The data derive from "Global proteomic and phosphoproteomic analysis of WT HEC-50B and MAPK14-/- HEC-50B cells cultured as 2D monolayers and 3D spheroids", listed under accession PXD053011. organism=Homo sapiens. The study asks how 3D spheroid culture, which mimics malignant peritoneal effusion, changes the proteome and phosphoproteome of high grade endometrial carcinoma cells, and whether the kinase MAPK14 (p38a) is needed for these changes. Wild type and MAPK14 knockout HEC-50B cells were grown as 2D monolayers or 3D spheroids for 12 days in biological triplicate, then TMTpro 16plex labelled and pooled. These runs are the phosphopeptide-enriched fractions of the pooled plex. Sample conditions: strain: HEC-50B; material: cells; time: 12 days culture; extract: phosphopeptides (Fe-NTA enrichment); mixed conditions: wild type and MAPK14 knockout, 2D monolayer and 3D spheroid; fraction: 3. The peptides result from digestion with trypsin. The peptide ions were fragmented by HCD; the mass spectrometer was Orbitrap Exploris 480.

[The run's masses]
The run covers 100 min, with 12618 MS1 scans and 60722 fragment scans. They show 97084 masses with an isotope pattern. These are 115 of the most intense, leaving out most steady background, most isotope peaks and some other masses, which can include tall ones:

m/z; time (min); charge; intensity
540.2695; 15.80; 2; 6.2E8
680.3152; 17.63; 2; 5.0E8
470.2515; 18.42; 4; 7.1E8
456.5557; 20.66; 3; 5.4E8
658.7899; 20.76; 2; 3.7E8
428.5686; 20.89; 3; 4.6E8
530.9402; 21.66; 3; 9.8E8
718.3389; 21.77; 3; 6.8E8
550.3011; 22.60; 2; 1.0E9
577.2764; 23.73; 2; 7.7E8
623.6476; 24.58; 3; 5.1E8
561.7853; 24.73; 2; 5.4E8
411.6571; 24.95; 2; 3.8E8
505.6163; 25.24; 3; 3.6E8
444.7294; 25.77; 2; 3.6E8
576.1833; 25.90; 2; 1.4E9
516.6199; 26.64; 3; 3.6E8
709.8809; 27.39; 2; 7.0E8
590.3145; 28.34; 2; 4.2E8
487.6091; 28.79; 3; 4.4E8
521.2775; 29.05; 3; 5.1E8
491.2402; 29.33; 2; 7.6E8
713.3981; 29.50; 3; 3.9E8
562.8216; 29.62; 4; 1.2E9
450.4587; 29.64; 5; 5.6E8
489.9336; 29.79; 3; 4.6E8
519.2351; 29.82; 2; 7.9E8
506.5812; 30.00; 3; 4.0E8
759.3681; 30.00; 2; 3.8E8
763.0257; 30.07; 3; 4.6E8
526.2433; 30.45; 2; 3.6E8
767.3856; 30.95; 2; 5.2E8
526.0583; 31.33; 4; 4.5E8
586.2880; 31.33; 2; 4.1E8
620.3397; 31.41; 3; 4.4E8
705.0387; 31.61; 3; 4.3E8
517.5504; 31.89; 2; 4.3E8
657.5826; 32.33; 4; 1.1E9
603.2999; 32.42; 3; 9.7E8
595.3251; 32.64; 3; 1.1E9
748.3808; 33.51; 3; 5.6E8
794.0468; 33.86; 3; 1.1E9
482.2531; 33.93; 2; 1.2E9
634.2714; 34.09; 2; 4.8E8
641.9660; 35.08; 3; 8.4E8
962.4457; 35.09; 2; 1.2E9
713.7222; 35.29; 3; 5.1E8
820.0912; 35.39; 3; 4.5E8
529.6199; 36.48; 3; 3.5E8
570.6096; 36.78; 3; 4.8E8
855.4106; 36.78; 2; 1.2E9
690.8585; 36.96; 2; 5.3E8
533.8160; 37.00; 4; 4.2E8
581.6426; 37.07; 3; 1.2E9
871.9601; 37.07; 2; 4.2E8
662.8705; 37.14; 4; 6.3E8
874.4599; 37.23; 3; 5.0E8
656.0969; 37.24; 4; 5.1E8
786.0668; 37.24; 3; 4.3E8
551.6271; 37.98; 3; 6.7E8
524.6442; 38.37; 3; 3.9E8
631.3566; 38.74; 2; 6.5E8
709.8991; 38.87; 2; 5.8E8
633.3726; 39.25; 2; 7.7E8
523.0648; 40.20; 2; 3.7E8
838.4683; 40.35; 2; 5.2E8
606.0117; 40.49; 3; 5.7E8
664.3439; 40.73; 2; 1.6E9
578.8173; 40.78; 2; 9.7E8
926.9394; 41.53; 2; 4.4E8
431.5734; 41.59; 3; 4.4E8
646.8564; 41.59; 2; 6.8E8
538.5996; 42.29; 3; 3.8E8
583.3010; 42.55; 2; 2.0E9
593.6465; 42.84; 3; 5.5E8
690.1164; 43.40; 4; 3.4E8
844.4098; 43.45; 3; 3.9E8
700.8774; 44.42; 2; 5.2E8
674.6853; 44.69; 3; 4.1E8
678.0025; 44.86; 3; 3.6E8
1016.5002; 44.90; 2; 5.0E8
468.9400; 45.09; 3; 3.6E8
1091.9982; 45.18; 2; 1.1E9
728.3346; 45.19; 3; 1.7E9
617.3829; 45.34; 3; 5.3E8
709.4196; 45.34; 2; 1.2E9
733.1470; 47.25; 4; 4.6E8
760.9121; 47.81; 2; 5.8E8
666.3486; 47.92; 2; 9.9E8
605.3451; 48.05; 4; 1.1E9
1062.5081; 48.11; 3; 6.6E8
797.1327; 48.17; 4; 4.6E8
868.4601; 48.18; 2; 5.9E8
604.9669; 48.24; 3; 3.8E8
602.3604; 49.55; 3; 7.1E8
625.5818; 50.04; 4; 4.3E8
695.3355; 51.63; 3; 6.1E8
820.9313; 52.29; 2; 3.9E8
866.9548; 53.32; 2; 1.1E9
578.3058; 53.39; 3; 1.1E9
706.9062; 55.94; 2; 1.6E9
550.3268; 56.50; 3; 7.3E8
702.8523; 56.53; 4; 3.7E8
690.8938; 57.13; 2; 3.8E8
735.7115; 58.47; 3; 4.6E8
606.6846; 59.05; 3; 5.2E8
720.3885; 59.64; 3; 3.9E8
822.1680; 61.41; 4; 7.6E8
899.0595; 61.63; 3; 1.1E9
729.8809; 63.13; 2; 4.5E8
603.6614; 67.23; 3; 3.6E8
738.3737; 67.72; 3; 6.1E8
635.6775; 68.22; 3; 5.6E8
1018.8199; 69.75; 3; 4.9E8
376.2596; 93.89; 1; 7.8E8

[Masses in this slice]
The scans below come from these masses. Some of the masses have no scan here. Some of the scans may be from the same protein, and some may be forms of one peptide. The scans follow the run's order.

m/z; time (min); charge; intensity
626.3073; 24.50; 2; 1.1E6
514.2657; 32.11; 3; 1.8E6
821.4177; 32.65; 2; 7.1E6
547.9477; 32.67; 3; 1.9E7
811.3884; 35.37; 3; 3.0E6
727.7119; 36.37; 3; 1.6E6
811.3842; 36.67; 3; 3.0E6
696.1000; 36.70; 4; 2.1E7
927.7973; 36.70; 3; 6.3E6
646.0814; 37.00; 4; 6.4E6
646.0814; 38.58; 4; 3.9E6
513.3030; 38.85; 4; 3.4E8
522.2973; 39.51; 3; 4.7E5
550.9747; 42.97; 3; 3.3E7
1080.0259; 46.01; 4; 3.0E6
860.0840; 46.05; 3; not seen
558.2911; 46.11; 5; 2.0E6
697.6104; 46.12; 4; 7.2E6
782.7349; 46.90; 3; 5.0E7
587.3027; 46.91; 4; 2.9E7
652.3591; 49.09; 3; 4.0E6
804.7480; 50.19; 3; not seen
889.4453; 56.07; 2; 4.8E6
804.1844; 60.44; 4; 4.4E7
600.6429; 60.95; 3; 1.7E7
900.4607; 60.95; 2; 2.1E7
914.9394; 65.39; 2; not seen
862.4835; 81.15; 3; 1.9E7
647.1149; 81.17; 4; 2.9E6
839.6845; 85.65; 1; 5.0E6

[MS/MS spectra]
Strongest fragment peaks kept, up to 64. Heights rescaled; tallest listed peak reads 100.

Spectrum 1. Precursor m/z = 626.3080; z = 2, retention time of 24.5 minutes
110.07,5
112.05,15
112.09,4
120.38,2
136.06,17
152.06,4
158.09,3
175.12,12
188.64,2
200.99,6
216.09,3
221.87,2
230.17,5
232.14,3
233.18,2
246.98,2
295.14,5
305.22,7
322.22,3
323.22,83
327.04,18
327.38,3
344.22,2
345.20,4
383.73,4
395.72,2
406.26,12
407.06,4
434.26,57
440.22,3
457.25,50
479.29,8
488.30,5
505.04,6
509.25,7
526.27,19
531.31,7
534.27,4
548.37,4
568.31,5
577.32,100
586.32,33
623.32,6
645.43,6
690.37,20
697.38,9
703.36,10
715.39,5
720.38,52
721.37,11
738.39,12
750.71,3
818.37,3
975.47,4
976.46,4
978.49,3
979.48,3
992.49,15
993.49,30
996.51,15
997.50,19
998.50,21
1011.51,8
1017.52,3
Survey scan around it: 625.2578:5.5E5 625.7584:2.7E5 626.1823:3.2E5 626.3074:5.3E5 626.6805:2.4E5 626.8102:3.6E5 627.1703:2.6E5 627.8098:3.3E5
Peak assignments: 175.12 = y1, 232.14 = y2, 457.25 = y4, 434.26 = b1, 531.31 = b2, 158.09 = y1-NH3, 440.22 = y4-NH3, 526.27 = y5-H3PO4, 623.32 = y6-H3PO4, 720.38 = y7-H3PO4, 697.38 = b4-H3PO4, 406.26 = a1, 577.32 = prec-H3PO4 2+, 112.09 = immonium R-NH3, 305.22 = tag ion
Candidate sequences:
1. [TMTpro]-EPPS[Phospho]PQGR (prob. 90%)

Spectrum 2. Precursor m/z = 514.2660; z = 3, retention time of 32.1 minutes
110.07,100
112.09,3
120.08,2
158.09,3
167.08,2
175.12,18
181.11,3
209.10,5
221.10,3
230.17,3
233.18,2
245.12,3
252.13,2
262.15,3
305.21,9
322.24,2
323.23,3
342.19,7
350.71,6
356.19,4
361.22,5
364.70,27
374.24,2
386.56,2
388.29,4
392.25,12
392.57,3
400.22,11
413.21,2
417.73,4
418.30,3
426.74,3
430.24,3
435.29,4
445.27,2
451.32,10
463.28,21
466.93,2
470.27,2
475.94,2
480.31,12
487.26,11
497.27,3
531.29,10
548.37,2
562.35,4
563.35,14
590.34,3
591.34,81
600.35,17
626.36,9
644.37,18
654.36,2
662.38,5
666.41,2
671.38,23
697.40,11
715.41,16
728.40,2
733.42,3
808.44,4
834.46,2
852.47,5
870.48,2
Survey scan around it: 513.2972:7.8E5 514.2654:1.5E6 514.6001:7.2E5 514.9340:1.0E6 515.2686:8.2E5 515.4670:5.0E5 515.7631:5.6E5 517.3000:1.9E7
Peak assignments: 175.12 = y1, 262.15 = y2, 361.22 = y3, 392.25 = b1, 463.28 = b2, 591.34 = b3, 728.40 = b4, 364.70 = b4 2+, 400.22 = b5 2+, 158.09 = y1-NH3, 245.12 = y2-NH3, 430.24 = y4-H3PO4, 531.29 = y5-H3PO4, 644.37 = y6-H3PO4, 715.41 = y7-H3PO4, 852.47 = y8-H3PO4, 426.74 = y8-H3PO4 2+, 445.27 = b2-H2O, 356.19 = b4-NH3 2+, 435.29 = a2, 563.35 = a3, 181.11 = internal HA-CO, 209.10 = internal HA, 110.07 = immonium H, 112.09 = immonium R-NH3, 305.21 = tag ion
Candidate sequences:
1. [TMTpro]-SAQHALTS[Phospho]VSR (prob. 85%)
2. [TMTpro]-SAQHALT[Phospho]SVSR (prob. 15%)
These differ only in where the modification sits.

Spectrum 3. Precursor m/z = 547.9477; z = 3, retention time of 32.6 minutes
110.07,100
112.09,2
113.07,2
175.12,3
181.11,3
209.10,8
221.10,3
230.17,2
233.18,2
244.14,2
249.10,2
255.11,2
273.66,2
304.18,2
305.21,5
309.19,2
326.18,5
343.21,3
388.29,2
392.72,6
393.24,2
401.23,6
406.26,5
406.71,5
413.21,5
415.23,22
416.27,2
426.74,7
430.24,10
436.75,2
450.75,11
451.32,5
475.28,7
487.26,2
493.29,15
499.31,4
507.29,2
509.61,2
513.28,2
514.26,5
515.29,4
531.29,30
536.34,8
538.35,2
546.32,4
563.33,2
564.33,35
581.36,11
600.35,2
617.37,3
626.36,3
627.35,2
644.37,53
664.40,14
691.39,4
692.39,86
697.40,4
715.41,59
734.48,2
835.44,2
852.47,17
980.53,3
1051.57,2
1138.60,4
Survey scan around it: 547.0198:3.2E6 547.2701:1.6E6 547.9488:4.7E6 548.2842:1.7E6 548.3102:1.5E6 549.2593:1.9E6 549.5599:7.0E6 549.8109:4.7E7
Compared with scan 2, the neutral mass is about 101.05 Da heavier. Shared peaks include scan 2's y1. Moved by the same mass, divided by the ion's charge: that scan's b1 to 493.29 (b2 here), b2 to 564.33 (b3 here), b3 to 692.39 (b4 here), b4 2+ to 415.23 (b5 2+ here), b5 2+ to 450.75 (b6 2+ here).
Peak assignments: 175.12 = y1, 406.26 = b1, 493.29 = b2, 564.33 = b3, 692.39 = b4, 415.23 = b5 2+, 450.75 = b6 2+, 507.29 = b7 2+, 244.14 = y2-H3PO4, 343.21 = y3-H3PO4, 430.24 = y4-H3PO4, 531.29 = y5-H3PO4, 644.37 = y6-H3PO4, 715.41 = y7-H3PO4, 852.47 = y8-H3PO4, 426.74 = y8-H3PO4 2+, 980.53 = y9-H3PO4, 1051.57 = y10-H3PO4, 1138.60 = y11-H3PO4, 475.28 = b2-H2O, 546.32 = b3-H2O, 406.71 = b5-NH3 2+, 536.34 = a3, 664.40 = a4, 515.29 = prec-H3PO4 3+, 181.11 = internal HA-CO, 209.10 = internal HA, 110.07 = immonium H, 112.09 = immonium R-NH3, 305.21 = tag ion
Candidate sequences:
1. [TMTpro]-TSAQHALTSVS[Phospho]R (prob. 95%)
2. [TMTpro]-TSAQHALTS[Phospho]VSR (prob. 5%)
These differ only in where the modification sits.

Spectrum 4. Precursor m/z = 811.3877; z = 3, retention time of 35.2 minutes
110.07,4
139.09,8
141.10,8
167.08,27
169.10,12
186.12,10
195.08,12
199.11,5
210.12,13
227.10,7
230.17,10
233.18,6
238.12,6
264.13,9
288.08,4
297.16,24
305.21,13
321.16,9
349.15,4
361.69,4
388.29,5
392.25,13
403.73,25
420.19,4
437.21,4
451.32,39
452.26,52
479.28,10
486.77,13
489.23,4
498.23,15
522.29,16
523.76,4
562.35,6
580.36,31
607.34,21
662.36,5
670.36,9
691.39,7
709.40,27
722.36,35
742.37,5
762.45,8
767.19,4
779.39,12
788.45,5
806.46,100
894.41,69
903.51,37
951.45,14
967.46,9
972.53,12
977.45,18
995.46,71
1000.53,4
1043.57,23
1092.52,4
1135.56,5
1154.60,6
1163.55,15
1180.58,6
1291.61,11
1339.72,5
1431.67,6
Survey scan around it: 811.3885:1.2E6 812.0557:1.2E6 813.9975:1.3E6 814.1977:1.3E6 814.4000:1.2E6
Peak assignments: 451.32 = y1, 580.36 = y2, 709.40 = y3, 806.46 = y4, 403.73 = y4 2+, 903.51 = y5, 452.26 = y5 2+, 977.45 = y15 2+, 392.25 = b1, 479.28 = b2, 607.34 = b3, 722.36 = b4, 779.39 = b5, 894.41 = b6, 995.46 = b7, 1092.52 = b8, 1163.55 = b9, 1291.61 = b10, 562.35 = y2-H2O, 691.39 = y3-H2O, 788.45 = y4-H2O, 972.53 = y6-H3PO4, 486.77 = y6-H3PO4 2+, 1043.57 = y7-H3PO4, 522.29 = y7-H3PO4 2+, 1339.72 = y10-H3PO4, 670.36 = y10-H3PO4 2+, 1431.67 = b12-H3PO4, 967.46 = a7, 1135.56 = a9, 141.10 = internal PA-CO, 169.10 = internal PA, 199.11 = internal TP, 227.10 = internal PE, 288.08 = internal DGD, 297.16 = internal PAQ, 305.21 = tag ion
Candidate sequences:
1. [TMTpro]-SSQDGDTPAQAS[Phospho]PPEEK[TMTpro] (prob. 99%)

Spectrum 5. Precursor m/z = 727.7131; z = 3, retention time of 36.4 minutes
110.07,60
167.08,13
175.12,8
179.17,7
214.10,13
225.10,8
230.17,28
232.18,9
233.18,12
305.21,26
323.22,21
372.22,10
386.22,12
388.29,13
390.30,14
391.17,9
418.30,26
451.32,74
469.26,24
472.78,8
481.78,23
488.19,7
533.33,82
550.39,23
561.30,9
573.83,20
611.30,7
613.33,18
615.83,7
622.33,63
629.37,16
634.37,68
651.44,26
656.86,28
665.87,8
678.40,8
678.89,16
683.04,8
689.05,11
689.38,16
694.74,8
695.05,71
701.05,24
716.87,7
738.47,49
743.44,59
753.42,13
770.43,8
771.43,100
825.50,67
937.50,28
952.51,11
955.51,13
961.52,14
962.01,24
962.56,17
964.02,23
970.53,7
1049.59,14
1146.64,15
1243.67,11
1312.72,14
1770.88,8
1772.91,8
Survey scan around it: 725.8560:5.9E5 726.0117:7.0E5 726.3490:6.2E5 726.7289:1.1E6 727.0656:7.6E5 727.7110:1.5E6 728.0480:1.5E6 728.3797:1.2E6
Peak assignments: 451.32 = y1, 550.39 = y2, 651.44 = y3, 738.47 = y4, 825.50 = y5, 962.56 = y6, 481.78 = y6 2+, 1049.59 = y7, 1146.64 = y8, 573.83 = y8 2+, 418.30 = b1, 533.33 = b2, 634.37 = b3, 771.43 = b4, 386.22 = b4 2+, 472.78 = y6-H2O 2+, 1312.72 = y10-H3PO4, 656.86 = y10-H3PO4 2+, 753.42 = b4-H2O, 937.50 = b6-H3PO4, 469.26 = b6-H3PO4 2+, 561.30 = b8-H3PO4 2+, 716.87 = b11-H3PO4 2+, 390.30 = a1, 743.44 = a4, 695.05 = prec-H3PO4 3+, 225.10 = internal SH, 110.07 = immonium H, 305.21 = tag ion
Candidate sequences:
1. [TMTpro]-IDTHPS[Phospho]PSHSSTVK[TMTpro] (prob. 99%)

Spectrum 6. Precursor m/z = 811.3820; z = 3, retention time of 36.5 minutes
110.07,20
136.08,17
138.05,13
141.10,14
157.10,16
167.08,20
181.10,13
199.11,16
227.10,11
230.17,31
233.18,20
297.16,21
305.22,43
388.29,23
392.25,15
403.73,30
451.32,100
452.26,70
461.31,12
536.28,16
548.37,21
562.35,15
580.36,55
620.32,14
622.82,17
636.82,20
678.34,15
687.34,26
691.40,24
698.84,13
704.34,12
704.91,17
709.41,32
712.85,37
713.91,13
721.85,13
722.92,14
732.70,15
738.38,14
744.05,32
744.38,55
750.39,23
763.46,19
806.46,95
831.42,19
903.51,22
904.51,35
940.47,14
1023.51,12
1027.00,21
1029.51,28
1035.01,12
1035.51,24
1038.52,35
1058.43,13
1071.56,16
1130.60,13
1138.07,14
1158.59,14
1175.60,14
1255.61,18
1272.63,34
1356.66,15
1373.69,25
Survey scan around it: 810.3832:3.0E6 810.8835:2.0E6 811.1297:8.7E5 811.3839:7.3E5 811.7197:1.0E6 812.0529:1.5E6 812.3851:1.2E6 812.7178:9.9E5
The same precursor as scan 4. A modification may sit on another residue here, which would move the fragments between the two sites. Recurring here: scan 4's b1, y1, y2, y3, y4, y4 2+, y5 and y5 2+.
Peak assignments: 451.32 = y1, 580.36 = y2, 709.41 = y3, 806.46 = y4, 403.73 = y4 2+, 903.51 = y5, 452.26 = y5 2+, 392.25 = b1, 562.35 = y2-H2O, 691.40 = y3-H2O, 297.16 = internal PAQ, 305.22 = tag ion
Candidate sequences:
1. [TMTpro]-SSQDGDT[Phospho]PAQASPPEEK[TMTpro] (prob. 65%)
2. [TMTpro]-SSQDGDTPAQAS[Phospho]PPEEK[TMTpro] (prob. 15%)
3. [TMTpro]-SS[Phospho]QDGDTPAQASPPEEK[TMTpro] (prob. 10%)
These differ only in where the modification sits.

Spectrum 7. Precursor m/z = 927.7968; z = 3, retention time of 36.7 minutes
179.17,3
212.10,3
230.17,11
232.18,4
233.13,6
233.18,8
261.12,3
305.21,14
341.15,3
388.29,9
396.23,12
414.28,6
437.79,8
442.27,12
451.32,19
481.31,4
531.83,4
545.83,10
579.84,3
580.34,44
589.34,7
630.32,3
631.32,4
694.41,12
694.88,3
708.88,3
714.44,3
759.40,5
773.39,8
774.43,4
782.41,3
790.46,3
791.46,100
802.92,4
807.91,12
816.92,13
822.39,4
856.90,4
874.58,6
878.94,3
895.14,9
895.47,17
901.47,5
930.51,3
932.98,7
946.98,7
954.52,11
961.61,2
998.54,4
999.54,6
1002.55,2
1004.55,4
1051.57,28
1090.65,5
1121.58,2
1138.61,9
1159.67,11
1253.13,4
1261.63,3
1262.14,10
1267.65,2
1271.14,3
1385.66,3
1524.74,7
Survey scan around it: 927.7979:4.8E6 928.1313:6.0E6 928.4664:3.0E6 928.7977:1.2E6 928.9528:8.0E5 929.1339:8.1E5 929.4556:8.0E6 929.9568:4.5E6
Peak assignments: 451.32 = y1, 694.41 = y3, 791.46 = y4, 396.23 = y4 2+, 954.52 = y5, 1051.57 = y6, 1138.61 = y7, 1267.65 = y8, 1524.74 = y10, 442.27 = b1, 874.58 = b2, 437.79 = b2 2+, 961.61 = b3, 481.31 = b3 2+, 1090.65 = b4, 545.83 = b4 2+, 822.39 = b8 2+, 774.43 = y4-NH3, 1121.58 = y7-NH3, 1159.67 = b5-H3PO4, 580.34 = b5-H3PO4 2+, 708.88 = b7-H3PO4 2+, 816.92 = b9-H3PO4 2+, 856.90 = b9-H2O 2+, 946.98 = b11-H3PO4 2+, 414.28 = a1, 895.14 = prec-H3PO4 3+, 212.10 = internal PN, 233.13 = internal PY-CO, 261.12 = internal PY, 341.15 = internal PNE, 305.21 = tag ion, 895.47 = prec-H3PO4 3+ 13C
Candidate sequences:
1. [TMTpro]-HK[TMTpro]SES[Phospho]PC[Carbamidomethyl]ESPYPNEK[TMTpro] (prob. 99%)

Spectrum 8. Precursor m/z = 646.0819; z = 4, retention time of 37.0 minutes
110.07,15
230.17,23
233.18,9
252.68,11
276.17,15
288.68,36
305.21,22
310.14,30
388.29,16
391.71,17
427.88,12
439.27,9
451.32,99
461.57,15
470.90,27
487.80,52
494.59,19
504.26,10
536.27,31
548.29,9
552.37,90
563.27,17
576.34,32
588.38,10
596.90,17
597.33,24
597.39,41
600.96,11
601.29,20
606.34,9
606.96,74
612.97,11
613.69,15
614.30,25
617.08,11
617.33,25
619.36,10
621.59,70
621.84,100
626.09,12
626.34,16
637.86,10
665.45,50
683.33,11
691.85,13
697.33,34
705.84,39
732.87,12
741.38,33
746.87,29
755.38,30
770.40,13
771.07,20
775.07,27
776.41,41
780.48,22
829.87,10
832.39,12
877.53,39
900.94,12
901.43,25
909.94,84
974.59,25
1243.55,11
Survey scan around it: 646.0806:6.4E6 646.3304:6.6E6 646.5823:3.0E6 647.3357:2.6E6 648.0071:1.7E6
Peak assignments: 451.32 = y1, 552.37 = y2, 665.45 = y3, 780.48 = y4, 877.53 = y5, 439.27 = y5 2+, 974.59 = y6, 487.80 = y6 2+, 576.34 = b2, 288.68 = b2 2+, 391.71 = b4-H3PO4 2+, 563.27 = b7-H3PO4 2+, 705.84 = b9-H3PO4 2+, 755.38 = b10-H3PO4 2+, 909.94 = b13-H3PO4 2+, 621.59 = prec-H3PO4 4+, 310.14 = internal PPD, 110.07 = immonium H, 305.21 = tag ion, 621.84 = prec-H3PO4 4+ 13C
Candidate sequences:
1. [TMTpro]-RDHS[Phospho]NNDREVPPDLTK[TMTpro] (prob. 99%)

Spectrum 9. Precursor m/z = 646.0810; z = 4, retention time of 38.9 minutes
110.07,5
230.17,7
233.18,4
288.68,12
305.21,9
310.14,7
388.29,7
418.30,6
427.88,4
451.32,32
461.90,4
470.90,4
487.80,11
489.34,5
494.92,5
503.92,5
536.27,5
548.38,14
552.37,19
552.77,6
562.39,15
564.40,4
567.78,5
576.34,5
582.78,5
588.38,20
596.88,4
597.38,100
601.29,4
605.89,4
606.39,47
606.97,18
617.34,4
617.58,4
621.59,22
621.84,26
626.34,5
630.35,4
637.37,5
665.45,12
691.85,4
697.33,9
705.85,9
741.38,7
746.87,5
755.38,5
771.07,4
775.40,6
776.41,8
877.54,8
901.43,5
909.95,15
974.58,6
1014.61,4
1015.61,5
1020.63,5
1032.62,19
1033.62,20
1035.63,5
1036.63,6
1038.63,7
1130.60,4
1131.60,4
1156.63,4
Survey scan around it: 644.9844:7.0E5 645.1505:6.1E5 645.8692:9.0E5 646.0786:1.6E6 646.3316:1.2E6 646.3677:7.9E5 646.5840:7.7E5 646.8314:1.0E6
The same precursor as scan 8, but 2 min later. Recurring here: scan 8's b2, b2 2+, y1, y2, y3, y5, y6 and y6 2+.
Peak assignments: 451.32 = y1, 552.37 = y2, 665.45 = y3, 877.54 = y5, 974.58 = y6, 487.80 = y6 2+, 576.34 = b2, 288.68 = b2 2+, 705.85 = b9-H3PO4 2+, 755.38 = b10-H3PO4 2+, 909.95 = b13-H3PO4 2+, 621.59 = prec-H3PO4 4+, 310.14 = internal PPD, 110.07 = immonium H, 305.21 = tag ion, 621.84 = prec-H3PO4 4+ 13C
Candidate sequences:
1. [TMTpro]-RDHS[Phospho]NNDREVPPDLTK[TMTpro] (prob. 99%)

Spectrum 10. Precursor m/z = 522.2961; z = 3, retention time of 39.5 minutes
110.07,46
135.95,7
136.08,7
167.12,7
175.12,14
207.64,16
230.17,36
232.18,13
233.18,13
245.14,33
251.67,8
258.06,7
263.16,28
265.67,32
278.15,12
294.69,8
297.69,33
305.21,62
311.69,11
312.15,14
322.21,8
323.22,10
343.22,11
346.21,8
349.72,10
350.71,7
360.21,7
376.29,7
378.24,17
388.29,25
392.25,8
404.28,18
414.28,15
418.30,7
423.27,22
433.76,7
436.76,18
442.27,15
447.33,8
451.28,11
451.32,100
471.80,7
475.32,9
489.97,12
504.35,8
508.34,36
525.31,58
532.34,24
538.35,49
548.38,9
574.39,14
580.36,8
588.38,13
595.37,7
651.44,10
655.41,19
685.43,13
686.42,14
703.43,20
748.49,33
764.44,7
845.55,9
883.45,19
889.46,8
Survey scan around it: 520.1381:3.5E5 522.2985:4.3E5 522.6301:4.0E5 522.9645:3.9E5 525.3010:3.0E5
Peak assignments: 451.32 = y1, 538.35 = y2, 651.44 = y3, 748.49 = y4, 845.55 = y5, 423.27 = y5 2+, 471.80 = y6 2+, 442.27 = b1, 312.15 = b2 2+, 525.31 = b2-H3PO4, 263.16 = b2-H3PO4 2+, 311.69 = b3-H3PO4 2+, 360.21 = b4-H3PO4 2+, 414.28 = a1, 110.07 = immonium H, 305.21 = tag ion
Candidate sequences:
1. [TMTpro]-HT[Phospho]PPPLSK[TMTpro] (prob. 99%)

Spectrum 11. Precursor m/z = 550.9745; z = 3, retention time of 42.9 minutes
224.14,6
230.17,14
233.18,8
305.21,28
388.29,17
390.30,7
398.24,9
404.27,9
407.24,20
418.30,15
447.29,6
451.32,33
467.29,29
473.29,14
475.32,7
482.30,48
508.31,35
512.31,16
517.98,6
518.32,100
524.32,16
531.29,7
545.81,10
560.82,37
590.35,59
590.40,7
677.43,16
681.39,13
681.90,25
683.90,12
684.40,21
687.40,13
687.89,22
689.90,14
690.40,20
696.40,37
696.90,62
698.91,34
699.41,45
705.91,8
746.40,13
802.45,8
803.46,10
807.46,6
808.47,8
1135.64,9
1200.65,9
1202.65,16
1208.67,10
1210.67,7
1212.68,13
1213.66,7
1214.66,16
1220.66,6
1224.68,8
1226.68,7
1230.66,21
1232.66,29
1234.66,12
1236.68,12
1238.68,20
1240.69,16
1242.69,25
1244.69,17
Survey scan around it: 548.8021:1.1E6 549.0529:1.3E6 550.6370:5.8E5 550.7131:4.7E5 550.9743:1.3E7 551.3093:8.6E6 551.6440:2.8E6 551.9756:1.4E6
Peak assignments: 451.32 = y1, 404.27 = y4 2+, 531.29 = y6 2+, 418.30 = b1, 475.32 = b2, 590.35 = b3, 590.40 = y2-NH3, 677.43 = y3-NH3, 482.30 = y6-H3PO4 2+, 1135.64 = y8-H3PO4, 746.40 = b5-H3PO4, 390.30 = a1, 518.32 = prec-H3PO4 3+, 305.21 = tag ion
Candidate sequences:
1. [TMTpro]-LGDSS[Phospho]LSRK[TMTpro] (prob. 50%)
2. [TMTpro]-LGDS[Phospho]SLSRK[TMTpro] (prob. 25%)
These differ only in where the modification sits.

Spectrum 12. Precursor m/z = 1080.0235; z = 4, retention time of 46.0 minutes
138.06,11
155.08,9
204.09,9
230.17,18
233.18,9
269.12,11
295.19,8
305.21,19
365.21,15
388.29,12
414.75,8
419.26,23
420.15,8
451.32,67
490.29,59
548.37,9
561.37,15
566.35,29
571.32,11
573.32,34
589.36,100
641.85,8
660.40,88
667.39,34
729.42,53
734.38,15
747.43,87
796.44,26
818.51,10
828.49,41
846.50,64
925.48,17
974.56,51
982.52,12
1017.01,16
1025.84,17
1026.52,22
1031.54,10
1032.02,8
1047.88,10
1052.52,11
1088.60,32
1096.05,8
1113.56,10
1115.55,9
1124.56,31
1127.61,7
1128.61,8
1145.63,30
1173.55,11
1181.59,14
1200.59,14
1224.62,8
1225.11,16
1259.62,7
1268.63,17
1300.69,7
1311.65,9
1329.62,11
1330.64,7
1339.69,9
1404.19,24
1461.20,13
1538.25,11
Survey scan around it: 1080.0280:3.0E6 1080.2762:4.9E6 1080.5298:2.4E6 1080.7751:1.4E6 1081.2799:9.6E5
Peak assignments: 451.32 = y1, 566.35 = y2, 667.39 = y3, 796.44 = y4, 925.48 = y5, 1026.52 = y6, 1113.56 = y7, 1200.59 = y8, 1173.55 = y16 2+, 419.26 = b1, 490.29 = b2, 589.36 = b3, 660.40 = b4, 747.43 = b5, 846.50 = b6, 974.56 = b7, 1088.60 = b8, 1145.63 = b9, 1017.01 = y13-H3PO4 2+, 1052.52 = y14-H3PO4 2+, 1096.05 = y15-H3PO4 2+, 1124.56 = y16-H3PO4 2+, 1224.62 = y18-H3PO4 2+, 729.42 = b5-H2O, 828.49 = b6-H2O, 1127.61 = b9-H2O, 1339.69 = b12-NH3, 561.37 = a3, 818.51 = a6, 155.08 = internal GP, 269.12 = internal NGP, 305.21 = tag ion, 1128.61 = b9-H2O 13C, 1225.11 = y18-H3PO4 2+ 13C
Candidate sequences:
1. [TMTpro]-NAVASVQNGPGGGPSSSSIGSAS[Phospho]K[TMTpro]SDESSTEETDK[TMTpro] (prob. 45%)
2. [TMTpro]-NAVASVQNGPGGGPSSSSIGSASK[TMTpro]S[Phospho]DESSTEETDK[TMTpro] (prob. 45%)
These differ only in where the modification sits.

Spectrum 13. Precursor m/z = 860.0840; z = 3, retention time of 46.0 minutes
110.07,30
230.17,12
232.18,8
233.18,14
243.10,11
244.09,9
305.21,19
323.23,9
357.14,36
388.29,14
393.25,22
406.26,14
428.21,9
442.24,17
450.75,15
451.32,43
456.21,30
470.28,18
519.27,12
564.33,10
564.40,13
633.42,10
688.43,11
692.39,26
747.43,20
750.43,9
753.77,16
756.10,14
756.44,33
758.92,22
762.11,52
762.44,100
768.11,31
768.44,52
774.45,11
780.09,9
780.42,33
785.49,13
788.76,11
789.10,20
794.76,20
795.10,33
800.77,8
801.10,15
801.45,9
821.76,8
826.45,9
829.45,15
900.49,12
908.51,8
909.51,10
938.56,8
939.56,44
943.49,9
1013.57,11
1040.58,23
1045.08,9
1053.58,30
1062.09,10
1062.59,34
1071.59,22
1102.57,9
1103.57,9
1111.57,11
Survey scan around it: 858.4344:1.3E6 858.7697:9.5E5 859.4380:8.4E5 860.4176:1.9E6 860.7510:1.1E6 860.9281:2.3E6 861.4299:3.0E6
Peak assignments: 451.32 = y1, 564.40 = y2, 406.26 = b1, 564.33 = b3, 692.39 = b4, 829.45 = b5, 900.49 = b6, 450.75 = b6 2+, 1013.57 = b7, 633.42 = y3-H3PO4, 442.24 = b6-NH3 2+, 110.07 = immonium H, 305.21 = tag ion
Candidate sequences:
1. [TMTpro]-TSAQHALTSVS[Phospho]RGS[Phospho]S[Phospho]LK[TMTpro] (prob. 30%)
2. [TMTpro]-TSAQHALTS[Phospho]VSRGS[Phospho]S[Phospho]LK[TMTpro] (prob. 20%)
3. [TMTpro]-TSAQHALTS[Phospho]VS[Phospho]RGSS[Phospho]LK[TMTpro] (prob. 15%)
4. [TMTpro]-TSAQHALT[Phospho]SVS[Phospho]RGSS[Phospho]LK[TMTpro] (prob. 10%)
These differ only in where the modification sits.

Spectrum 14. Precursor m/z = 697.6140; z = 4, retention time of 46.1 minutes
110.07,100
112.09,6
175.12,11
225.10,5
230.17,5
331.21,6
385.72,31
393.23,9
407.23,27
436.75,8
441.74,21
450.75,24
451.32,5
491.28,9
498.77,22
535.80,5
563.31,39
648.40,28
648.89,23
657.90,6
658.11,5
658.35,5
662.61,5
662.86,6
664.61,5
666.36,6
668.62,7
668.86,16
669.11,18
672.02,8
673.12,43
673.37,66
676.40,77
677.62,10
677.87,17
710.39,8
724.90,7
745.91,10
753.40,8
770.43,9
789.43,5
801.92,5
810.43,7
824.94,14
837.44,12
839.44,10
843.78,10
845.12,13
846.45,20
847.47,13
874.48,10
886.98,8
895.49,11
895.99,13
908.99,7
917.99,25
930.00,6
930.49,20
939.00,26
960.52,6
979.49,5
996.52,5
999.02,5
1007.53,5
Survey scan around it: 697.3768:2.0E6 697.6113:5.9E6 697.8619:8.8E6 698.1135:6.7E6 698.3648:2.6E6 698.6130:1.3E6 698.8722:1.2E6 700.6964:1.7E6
Peak assignments: 175.12 = y1, 331.21 = y3, 673.37 = y6, 770.43 = y7, 385.72 = y7 2+, 996.52 = y9, 498.77 = y9 2+, 563.31 = b4, 676.40 = b5, 407.23 = b6 2+, 450.75 = b7 2+, 535.80 = b9 2+, 753.40 = y7-NH3, 979.49 = y9-NH3, 745.91 = y14-H3PO4 2+, 810.43 = y15-H3PO4 2+, 895.49 = y17-H3PO4 2+, 939.00 = y18-H3PO4 2+, 1007.53 = y19-H3PO4 2+, 441.74 = b7-H2O 2+, 491.28 = b8-H2O 2+, 847.47 = b15-H3PO4 2+, 895.99 = b16-H3PO4 2+, 960.52 = b17-H3PO4 2+, 648.40 = a5, 673.12 = prec-H3PO4 4+, 225.10 = internal HS, 110.07 = immonium H, 112.09 = immonium R-NH3
Candidate sequences:
1. [TMTpro]-SGGGLHSVAEGVRLS[Phospho]PEPGREGVR (prob. 99%)

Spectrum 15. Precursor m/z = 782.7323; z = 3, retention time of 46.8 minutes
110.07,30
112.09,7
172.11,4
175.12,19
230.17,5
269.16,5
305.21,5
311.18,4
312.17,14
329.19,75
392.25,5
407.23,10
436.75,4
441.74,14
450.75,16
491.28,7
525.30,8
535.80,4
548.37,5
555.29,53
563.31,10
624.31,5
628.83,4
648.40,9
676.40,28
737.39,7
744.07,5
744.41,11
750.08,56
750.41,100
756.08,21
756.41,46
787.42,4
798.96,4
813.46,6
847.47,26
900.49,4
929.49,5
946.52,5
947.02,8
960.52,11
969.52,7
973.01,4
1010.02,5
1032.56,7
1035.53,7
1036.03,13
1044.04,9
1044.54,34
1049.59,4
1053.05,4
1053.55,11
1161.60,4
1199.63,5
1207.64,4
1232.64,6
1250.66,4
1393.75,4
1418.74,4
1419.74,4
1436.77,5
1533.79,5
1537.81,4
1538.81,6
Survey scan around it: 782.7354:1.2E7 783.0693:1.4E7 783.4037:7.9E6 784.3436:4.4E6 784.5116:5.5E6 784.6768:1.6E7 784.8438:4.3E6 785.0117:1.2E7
Compared with scan 14, this peptide measures about 441.25 Da lighter. Recurring here: scan 14's b4, b5, b6 2+, b7 2+, b9 2+ and y1.
Peak assignments: 175.12 = y1, 329.19 = y3, 555.29 = y5, 392.25 = b1, 563.31 = b4, 676.40 = b5, 813.46 = b6, 407.23 = b6 2+, 900.49 = b7, 450.75 = b7 2+, 535.80 = b9 2+, 1199.63 = b10, 628.83 = b11 2+, 756.41 = b13 2+, 311.18 = y3-H2O, 312.17 = y3-NH3, 624.31 = y6-H3PO4, 737.39 = y7-H3PO4, 1049.59 = y10-H3PO4, 525.30 = y10-H3PO4 2+, 441.74 = b7-H2O 2+, 491.28 = b8-H2O 2+, 847.47 = b15-H3PO4 2+, 960.52 = b17-H3PO4 2+, 648.40 = a5, 750.08 = prec-H3PO4 3+, 110.07 = immonium H, 112.09 = immonium R-NH3, 305.21 = tag ion, 750.41 = prec-H3PO4 3+ 13C
Candidate sequences:
1. [TMTpro]-SGGGLHSVAEGVRLS[Phospho]PEPGR (prob. 99%)

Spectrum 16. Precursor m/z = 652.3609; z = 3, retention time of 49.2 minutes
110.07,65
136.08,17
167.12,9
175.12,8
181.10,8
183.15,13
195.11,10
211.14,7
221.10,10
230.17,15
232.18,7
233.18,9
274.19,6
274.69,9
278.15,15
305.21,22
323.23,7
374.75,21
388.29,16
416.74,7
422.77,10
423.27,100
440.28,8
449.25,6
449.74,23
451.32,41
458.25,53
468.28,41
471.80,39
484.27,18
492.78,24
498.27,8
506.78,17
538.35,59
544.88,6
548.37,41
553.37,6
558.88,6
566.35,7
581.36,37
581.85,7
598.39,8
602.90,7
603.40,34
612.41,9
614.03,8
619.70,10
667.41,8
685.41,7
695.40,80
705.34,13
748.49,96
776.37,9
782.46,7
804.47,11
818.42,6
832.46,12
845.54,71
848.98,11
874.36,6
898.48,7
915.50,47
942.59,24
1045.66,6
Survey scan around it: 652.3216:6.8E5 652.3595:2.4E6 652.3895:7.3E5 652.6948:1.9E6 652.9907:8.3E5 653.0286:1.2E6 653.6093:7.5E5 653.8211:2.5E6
Against scan 10, this peptide measures about 390.19 Da heavier. Recurring here: scan 10's y1, y2, y4, y5, y5 2+ and y6 2+. Shifted by that mass: scan 10's b1 to 832.46 (b4 here).
Peak assignments: 451.32 = y1, 538.35 = y2, 748.49 = y4, 374.75 = y4 2+, 845.54 = y5, 423.27 = y5 2+, 942.59 = y6, 471.80 = y6 2+, 468.28 = b1, 581.36 = b2, 695.40 = b3, 832.46 = b4, 416.74 = b4 2+, 581.85 = y8-H3PO4 2+, 915.50 = b5-H3PO4, 458.25 = b5-H3PO4 2+, 506.78 = b6-H3PO4 2+, 440.28 = a1, 553.37 = a2, 667.41 = a3, 804.47 = a4, 619.70 = prec-H3PO4 3+, 167.12 = internal PP-CO, 183.15 = internal PL-CO, 195.11 = internal PP, 211.14 = internal PL, 110.07 = immonium H, 136.08 = immonium Y, 305.21 = tag ion
Candidate sequences:
1. [TMTpro]-YINHT[Phospho]PPPLSK[TMTpro] (prob. 99%)

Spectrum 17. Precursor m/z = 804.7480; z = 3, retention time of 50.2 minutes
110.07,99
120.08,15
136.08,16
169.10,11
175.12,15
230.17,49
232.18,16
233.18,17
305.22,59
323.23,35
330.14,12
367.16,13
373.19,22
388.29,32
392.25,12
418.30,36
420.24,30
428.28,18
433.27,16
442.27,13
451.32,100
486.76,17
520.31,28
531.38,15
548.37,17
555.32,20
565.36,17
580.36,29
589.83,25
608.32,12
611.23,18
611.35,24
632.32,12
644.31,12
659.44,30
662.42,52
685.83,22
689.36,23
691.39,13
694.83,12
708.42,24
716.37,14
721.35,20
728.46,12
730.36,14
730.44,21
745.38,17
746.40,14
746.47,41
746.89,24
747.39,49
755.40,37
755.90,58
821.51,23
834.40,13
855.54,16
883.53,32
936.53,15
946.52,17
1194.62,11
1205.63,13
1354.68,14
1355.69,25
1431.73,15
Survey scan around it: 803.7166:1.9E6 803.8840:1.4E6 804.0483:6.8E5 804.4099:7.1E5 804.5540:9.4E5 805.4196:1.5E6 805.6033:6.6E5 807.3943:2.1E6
Peak assignments: 451.32 = y1, 580.36 = y2, 708.42 = y3, 821.51 = y4, 936.53 = y5, 418.30 = b1, 531.38 = b2, 659.44 = b3, 746.47 = b4, 883.53 = b5, 442.27 = b5 2+, 555.32 = b7 2+, 691.39 = y3-NH3, 1205.63 = y8-H3PO4, 1431.73 = y10-H3PO4, 716.37 = y10-H3PO4 2+, 728.46 = b4-H2O, 433.27 = b5-H2O 2+, 589.83 = b8-H3PO4 2+, 747.39 = b11-H3PO4 2+, 855.54 = a5, 110.07 = immonium H, 305.22 = tag ion
Candidate sequences:
1. [TMTpro]-LIQSHPES[Phospho]AEDLQEK[TMTpro] (prob. 99%)

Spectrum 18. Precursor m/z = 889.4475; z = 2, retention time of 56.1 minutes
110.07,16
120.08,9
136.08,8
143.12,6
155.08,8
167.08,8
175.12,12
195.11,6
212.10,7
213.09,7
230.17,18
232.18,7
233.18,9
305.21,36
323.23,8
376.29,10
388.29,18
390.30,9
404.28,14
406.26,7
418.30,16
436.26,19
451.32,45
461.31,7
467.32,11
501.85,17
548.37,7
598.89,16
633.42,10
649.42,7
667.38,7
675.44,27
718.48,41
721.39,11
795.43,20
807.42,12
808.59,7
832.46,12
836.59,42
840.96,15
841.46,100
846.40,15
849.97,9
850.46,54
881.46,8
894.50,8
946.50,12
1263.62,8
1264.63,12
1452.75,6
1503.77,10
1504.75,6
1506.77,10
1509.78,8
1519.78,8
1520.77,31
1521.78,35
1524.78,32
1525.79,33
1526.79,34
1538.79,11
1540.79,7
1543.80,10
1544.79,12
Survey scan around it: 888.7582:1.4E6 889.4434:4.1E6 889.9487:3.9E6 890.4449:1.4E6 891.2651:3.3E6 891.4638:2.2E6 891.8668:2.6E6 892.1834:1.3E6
Peak assignments: 175.12 = y1, 418.30 = b1, 390.30 = a1, 120.08 = immonium F, 305.21 = tag ion
Candidate sequences:
1. [TMTpro]-LGES[Phospho]QTLQQFSR (prob. 40%)
2. [TMTpro]-LGESQTLQQFS[Phospho]R (prob. 10%)
3. [TMTpro]-LGESQT[Phospho]LQQFSR (prob. 10%)
These differ only in where the modification sits.

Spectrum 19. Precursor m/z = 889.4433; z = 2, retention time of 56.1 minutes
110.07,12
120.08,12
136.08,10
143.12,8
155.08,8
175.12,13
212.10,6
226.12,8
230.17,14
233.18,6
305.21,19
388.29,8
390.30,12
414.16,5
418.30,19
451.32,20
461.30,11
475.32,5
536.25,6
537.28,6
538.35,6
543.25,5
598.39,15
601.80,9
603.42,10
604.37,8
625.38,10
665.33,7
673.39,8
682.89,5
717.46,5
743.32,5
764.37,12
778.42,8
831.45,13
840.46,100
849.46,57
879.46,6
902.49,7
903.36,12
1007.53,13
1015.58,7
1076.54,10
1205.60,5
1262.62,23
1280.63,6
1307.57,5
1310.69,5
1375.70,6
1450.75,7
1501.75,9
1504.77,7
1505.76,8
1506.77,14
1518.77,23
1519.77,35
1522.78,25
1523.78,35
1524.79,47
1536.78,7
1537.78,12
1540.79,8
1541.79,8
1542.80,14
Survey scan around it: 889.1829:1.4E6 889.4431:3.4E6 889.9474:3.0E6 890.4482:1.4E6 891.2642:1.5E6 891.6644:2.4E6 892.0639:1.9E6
Peak assignments: 175.12 = y1, 537.28 = y4, 665.33 = y5, 778.42 = y6, 879.46 = y7, 1007.53 = y8, 418.30 = b1, 475.32 = b2, 604.37 = b3, 1076.54 = y9-H3PO4, 1205.60 = y10-H3PO4, 1262.62 = y11-H3PO4, 673.39 = b4-H3PO4, 902.49 = b6-H3PO4, 1015.58 = b7-H3PO4, 390.30 = a1, 840.46 = prec-H3PO4 2+, 120.08 = immonium F, 305.21 = tag ion
Candidate sequences:
1. [TMTpro]-LGES[Phospho]QTLQQFSR (prob. 99%)

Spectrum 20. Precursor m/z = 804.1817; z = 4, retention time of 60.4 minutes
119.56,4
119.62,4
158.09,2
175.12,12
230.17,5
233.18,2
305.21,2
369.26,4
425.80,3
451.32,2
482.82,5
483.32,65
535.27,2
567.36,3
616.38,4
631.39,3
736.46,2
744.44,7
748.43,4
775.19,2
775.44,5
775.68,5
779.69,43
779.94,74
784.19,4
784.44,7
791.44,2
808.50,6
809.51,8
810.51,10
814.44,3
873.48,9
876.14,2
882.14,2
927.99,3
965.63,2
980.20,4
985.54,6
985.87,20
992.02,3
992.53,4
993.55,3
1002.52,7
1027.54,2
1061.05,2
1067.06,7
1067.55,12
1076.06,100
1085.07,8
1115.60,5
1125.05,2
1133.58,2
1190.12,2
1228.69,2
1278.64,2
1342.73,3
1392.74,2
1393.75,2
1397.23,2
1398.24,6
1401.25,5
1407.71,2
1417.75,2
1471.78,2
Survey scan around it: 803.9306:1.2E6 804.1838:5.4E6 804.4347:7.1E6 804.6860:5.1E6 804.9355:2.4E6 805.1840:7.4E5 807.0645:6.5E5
Peak assignments: 175.12 = y1, 616.38 = y6, 744.44 = y7, 873.48 = y8, 1002.52 = y9, 1115.60 = y10, 1228.69 = y11, 1342.73 = y12, 1471.78 = y13, 814.44 = y14 2+, 1125.05 = y20 2+, 369.26 = b1 2+, 425.80 = b2 2+, 965.63 = b3, 483.32 = b3 2+, 567.36 = b5 2+, 631.39 = b6 2+, 158.09 = y1-NH3, 992.02 = y18-H3PO4 2+, 1027.54 = y19-H3PO4 2+, 1076.06 = y20-H3PO4 2+, 1133.58 = y21-H3PO4 2+, 1190.12 = y22-H3PO4 2+, 927.99 = b11-NH3 2+, 779.69 = prec-H3PO4 4+, 305.21 = tag ion, 779.94 = prec-H3PO4 4+ 13C
Candidate sequences:
1. [TMTpro]-K[TMTpro]LDPAQSAS[Phospho]RENLLEEQGSIALR (prob. 50%)
2. [TMTpro]-K[TMTpro]LDPAQS[Phospho]ASRENLLEEQGSIALR (prob. 50%)
These differ only in where the modification sits.

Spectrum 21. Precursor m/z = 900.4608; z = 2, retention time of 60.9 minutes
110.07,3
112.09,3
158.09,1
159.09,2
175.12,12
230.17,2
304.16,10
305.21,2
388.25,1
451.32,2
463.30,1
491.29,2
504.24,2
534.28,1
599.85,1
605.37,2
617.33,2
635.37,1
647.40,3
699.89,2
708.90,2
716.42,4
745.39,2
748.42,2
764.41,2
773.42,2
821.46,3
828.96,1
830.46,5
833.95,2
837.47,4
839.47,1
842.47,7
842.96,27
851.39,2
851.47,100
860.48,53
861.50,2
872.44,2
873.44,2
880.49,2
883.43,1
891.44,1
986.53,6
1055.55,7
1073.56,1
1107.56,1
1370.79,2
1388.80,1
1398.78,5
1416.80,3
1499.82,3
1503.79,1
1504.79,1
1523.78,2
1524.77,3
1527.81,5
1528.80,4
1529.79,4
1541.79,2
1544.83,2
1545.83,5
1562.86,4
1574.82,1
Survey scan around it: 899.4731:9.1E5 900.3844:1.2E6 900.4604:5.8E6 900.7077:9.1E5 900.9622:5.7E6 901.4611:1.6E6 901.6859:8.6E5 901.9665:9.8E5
Peak assignments: 175.12 = y1, 304.16 = y2, 504.24 = y4, 617.33 = y5, 745.39 = y6, 873.44 = y7, 986.53 = y8, 491.29 = b1, 647.40 = b2, 158.09 = y1-NH3, 716.42 = b3-H3PO4, 599.85 = b7-H3PO4 2+, 635.37 = b8-H3PO4 2+, 1398.78 = b9-H3PO4, 699.89 = b9-H3PO4 2+, 764.41 = b10-H3PO4 2+, 463.30 = a1, 851.47 = prec-H3PO4 2+, 112.09 = immonium R-NH3, 159.09 = immonium W, 305.21 = tag ion
Candidate sequences:
1. [TMTpro]-WRS[Phospho]LQQLAEER (prob. 99%)

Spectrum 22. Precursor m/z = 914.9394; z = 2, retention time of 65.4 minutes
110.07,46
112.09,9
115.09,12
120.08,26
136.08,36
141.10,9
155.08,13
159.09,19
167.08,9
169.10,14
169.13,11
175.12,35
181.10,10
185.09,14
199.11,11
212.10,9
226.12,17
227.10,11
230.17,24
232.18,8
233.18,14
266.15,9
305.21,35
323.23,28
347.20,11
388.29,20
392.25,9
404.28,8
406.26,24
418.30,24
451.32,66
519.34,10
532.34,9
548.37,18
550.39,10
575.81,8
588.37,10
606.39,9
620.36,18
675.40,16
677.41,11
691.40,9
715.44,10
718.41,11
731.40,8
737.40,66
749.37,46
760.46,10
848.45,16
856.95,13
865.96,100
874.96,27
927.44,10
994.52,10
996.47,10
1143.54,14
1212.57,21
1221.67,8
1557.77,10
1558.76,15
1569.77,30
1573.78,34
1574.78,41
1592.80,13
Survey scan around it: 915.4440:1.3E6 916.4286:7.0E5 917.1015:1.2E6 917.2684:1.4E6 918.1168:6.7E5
Peak assignments: 175.12 = y1, 347.20 = y3, 737.40 = y6, 996.47 = y9, 1143.54 = y10, 406.26 = b1, 519.34 = b2, 1212.57 = y11-H3PO4, 588.37 = b3-H3PO4, 994.52 = b7-H3PO4, 865.96 = prec-H3PO4 2+, 112.09 = immonium R-NH3, 120.08 = immonium F, 136.08 = immonium Y, 305.21 = tag ion
Candidate sequences:
1. [TMTpro]-TLS[Phospho]FGSDLNYATR (prob. 90%)

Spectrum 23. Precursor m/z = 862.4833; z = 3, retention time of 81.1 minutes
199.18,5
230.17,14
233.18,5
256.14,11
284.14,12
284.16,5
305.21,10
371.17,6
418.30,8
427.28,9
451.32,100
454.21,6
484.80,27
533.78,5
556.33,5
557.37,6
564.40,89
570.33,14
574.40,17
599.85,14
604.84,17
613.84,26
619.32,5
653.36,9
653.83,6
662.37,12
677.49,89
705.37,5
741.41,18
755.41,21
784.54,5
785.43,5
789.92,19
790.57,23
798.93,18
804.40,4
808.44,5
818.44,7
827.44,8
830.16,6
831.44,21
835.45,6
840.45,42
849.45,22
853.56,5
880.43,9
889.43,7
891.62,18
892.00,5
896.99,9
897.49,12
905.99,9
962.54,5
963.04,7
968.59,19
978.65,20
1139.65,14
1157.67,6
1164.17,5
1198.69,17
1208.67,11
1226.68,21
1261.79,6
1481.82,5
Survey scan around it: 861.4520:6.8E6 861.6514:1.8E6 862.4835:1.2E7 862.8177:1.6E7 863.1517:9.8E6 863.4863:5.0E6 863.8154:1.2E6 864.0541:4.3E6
Peak assignments: 451.32 = y1, 564.40 = y2, 677.49 = y3, 790.57 = y4, 891.62 = y5, 978.65 = y6, 1261.79 = y8, 418.30 = b1, 574.40 = b2, 784.54 = b4, 533.78 = b6 2+, 619.32 = b8 2+, 804.40 = b11 2+, 557.37 = b2-NH3, 853.56 = b5-H3PO4, 427.28 = b5-H3PO4 2+, 968.59 = b6-H3PO4, 484.80 = b6-H3PO4 2+, 1139.65 = b8-H3PO4, 570.33 = b8-H3PO4 2+, 1226.68 = b9-H3PO4, 613.84 = b9-H3PO4 2+, 653.83 = b9-H2O 2+, 662.37 = b10-H3PO4 2+, 755.41 = b11-H3PO4 2+, 798.93 = b12-H3PO4 2+, 849.45 = b13-H3PO4 2+, 889.43 = b13-H2O 2+, 905.99 = b14-H3PO4 2+, 962.54 = b15-H3PO4 2+, 256.14 = internal PW-CO, 284.14 = internal PW, 371.17 = internal SPW, 305.21 = tag ion, 963.04 = b15-H3PO4 2+ 13C
Candidate sequences:
1. [TMTpro]-IRPLS[Phospho]DGNSPWSTILIK[TMTpro] (prob. 99%)

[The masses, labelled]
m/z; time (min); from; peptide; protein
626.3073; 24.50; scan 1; [TMTpro]-EPPS[Phospho]PQGR; MADD
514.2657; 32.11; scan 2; [TMTpro]-SAQHALTS[Phospho]VSR (site uncertain); CXCR4
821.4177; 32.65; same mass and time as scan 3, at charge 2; [TMTpro]-TSAQHALTSVS[Phospho]R (site uncertain); CXCR4
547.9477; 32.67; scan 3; [TMTpro]-TSAQHALTSVS[Phospho]R (site uncertain); CXCR4
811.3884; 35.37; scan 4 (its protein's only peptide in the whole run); [TMTpro]-SSQDGDTPAQAS[Phospho]PPEEK[TMTpro]; ARHGAP27 (rests on one peptide)
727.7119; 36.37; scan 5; [TMTpro]-IDTHPS[Phospho]PSHSSTVK[TMTpro]; THOC2
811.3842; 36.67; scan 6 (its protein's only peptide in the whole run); [TMTpro]-SSQDGDT[Phospho]PAQASPPEEK[TMTpro] (site uncertain); ARHGAP27 (rests on one peptide)
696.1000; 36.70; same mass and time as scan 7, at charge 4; [TMTpro]-HK[TMTpro]SES[Phospho]PC[Carbamidomethyl]ESPYPNEK[TMTpro]; THOC2
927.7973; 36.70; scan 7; [TMTpro]-HK[TMTpro]SES[Phospho]PC[Carbamidomethyl]ESPYPNEK[TMTpro]; THOC2
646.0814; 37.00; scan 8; [TMTpro]-RDHS[Phospho]NNDREVPPDLTK[TMTpro]; THOC2
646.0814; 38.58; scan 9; [TMTpro]-RDHS[Phospho]NNDREVPPDLTK[TMTpro]; THOC2
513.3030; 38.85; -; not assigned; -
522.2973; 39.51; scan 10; [TMTpro]-HT[Phospho]PPPLSK[TMTpro]; THOC2
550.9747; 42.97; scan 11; [TMTpro]-LGDSS[Phospho]LSRK[TMTpro] (only a guess); EIF3A, if the peptide is right
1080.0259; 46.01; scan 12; [TMTpro]-NAVASVQNGPGGGPSSSSIGSAS[Phospho]K[TMTpro]SDESSTEETDK[TMTpro] (site uncertain); THOC2
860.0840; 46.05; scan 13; [TMTpro]-TSAQHALTSVS[Phospho]RGS[Phospho]S[Phospho]LK[TMTpro] (only a guess); CXCR4, if the peptide is right
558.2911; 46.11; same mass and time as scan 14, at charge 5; [TMTpro]-SGGGLHSVAEGVRLS[Phospho]PEPGREGVR; ZNHIT6
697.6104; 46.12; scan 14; [TMTpro]-SGGGLHSVAEGVRLS[Phospho]PEPGREGVR; ZNHIT6
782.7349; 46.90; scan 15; [TMTpro]-SGGGLHSVAEGVRLS[Phospho]PEPGR; ZNHIT6
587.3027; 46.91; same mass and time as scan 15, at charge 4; [TMTpro]-SGGGLHSVAEGVRLS[Phospho]PEPGR; ZNHIT6
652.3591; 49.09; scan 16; [TMTpro]-YINHT[Phospho]PPPLSK[TMTpro]; THOC2
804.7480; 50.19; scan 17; [TMTpro]-LIQSHPES[Phospho]AEDLQEK[TMTpro]; SPTAN1
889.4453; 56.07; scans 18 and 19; [TMTpro]-LGES[Phospho]QTLQQFSR; SPTAN1
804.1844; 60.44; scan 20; [TMTpro]-K[TMTpro]LDPAQSAS[Phospho]RENLLEEQGSIALR (site uncertain); SPTAN1
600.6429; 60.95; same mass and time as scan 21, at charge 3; [TMTpro]-WRS[Phospho]LQQLAEER; SPTAN1
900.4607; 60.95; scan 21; [TMTpro]-WRS[Phospho]LQQLAEER; SPTAN1
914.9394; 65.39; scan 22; [TMTpro]-TLS[Phospho]FGSDLNYATR; EIF3A
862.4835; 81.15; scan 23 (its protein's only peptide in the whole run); [TMTpro]-IRPLS[Phospho]DGNSPWSTILIK[TMTpro]; MAP3K21 (rests on one peptide)
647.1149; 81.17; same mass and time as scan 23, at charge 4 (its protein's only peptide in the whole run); [TMTpro]-IRPLS[Phospho]DGNSPWSTILIK[TMTpro]; MAP3K21 (rests on one peptide)
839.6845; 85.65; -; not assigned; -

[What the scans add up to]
- Scans 2 and 3: 2 peptides of C-X-C chemokine receptor type 4 (CXCR4, P61073). These scans cover residues 311-322 of its 352 residues. Scan 13 may belong here too.
- Scans 5, 7, 8, 9, 10, 12 and 16: 6 peptides of THO complex subunit 2 (THOC2, Q8NI27). These scans cover residues 1195-1229, 1412-1425, 1439-1449, 1483-1498 and 1512-1526 of its 1593 residues.
- Scans 14 and 15: 2 peptides of Box C/D snoRNA protein 1 (ZNHIT6, Q9NWK9). These scans cover residues 11-34 of its 470 residues.
- Scans 17, 19, 20 and 21: 4 peptides of Spectrin alpha chain, non-erythrocytic 1 (SPTAN1, Q13813). These scans cover residues 1023-1045, 1215-1225, 1299-1313 and 1547-1558 of its 2472 residues. Scan 18 may belong here too.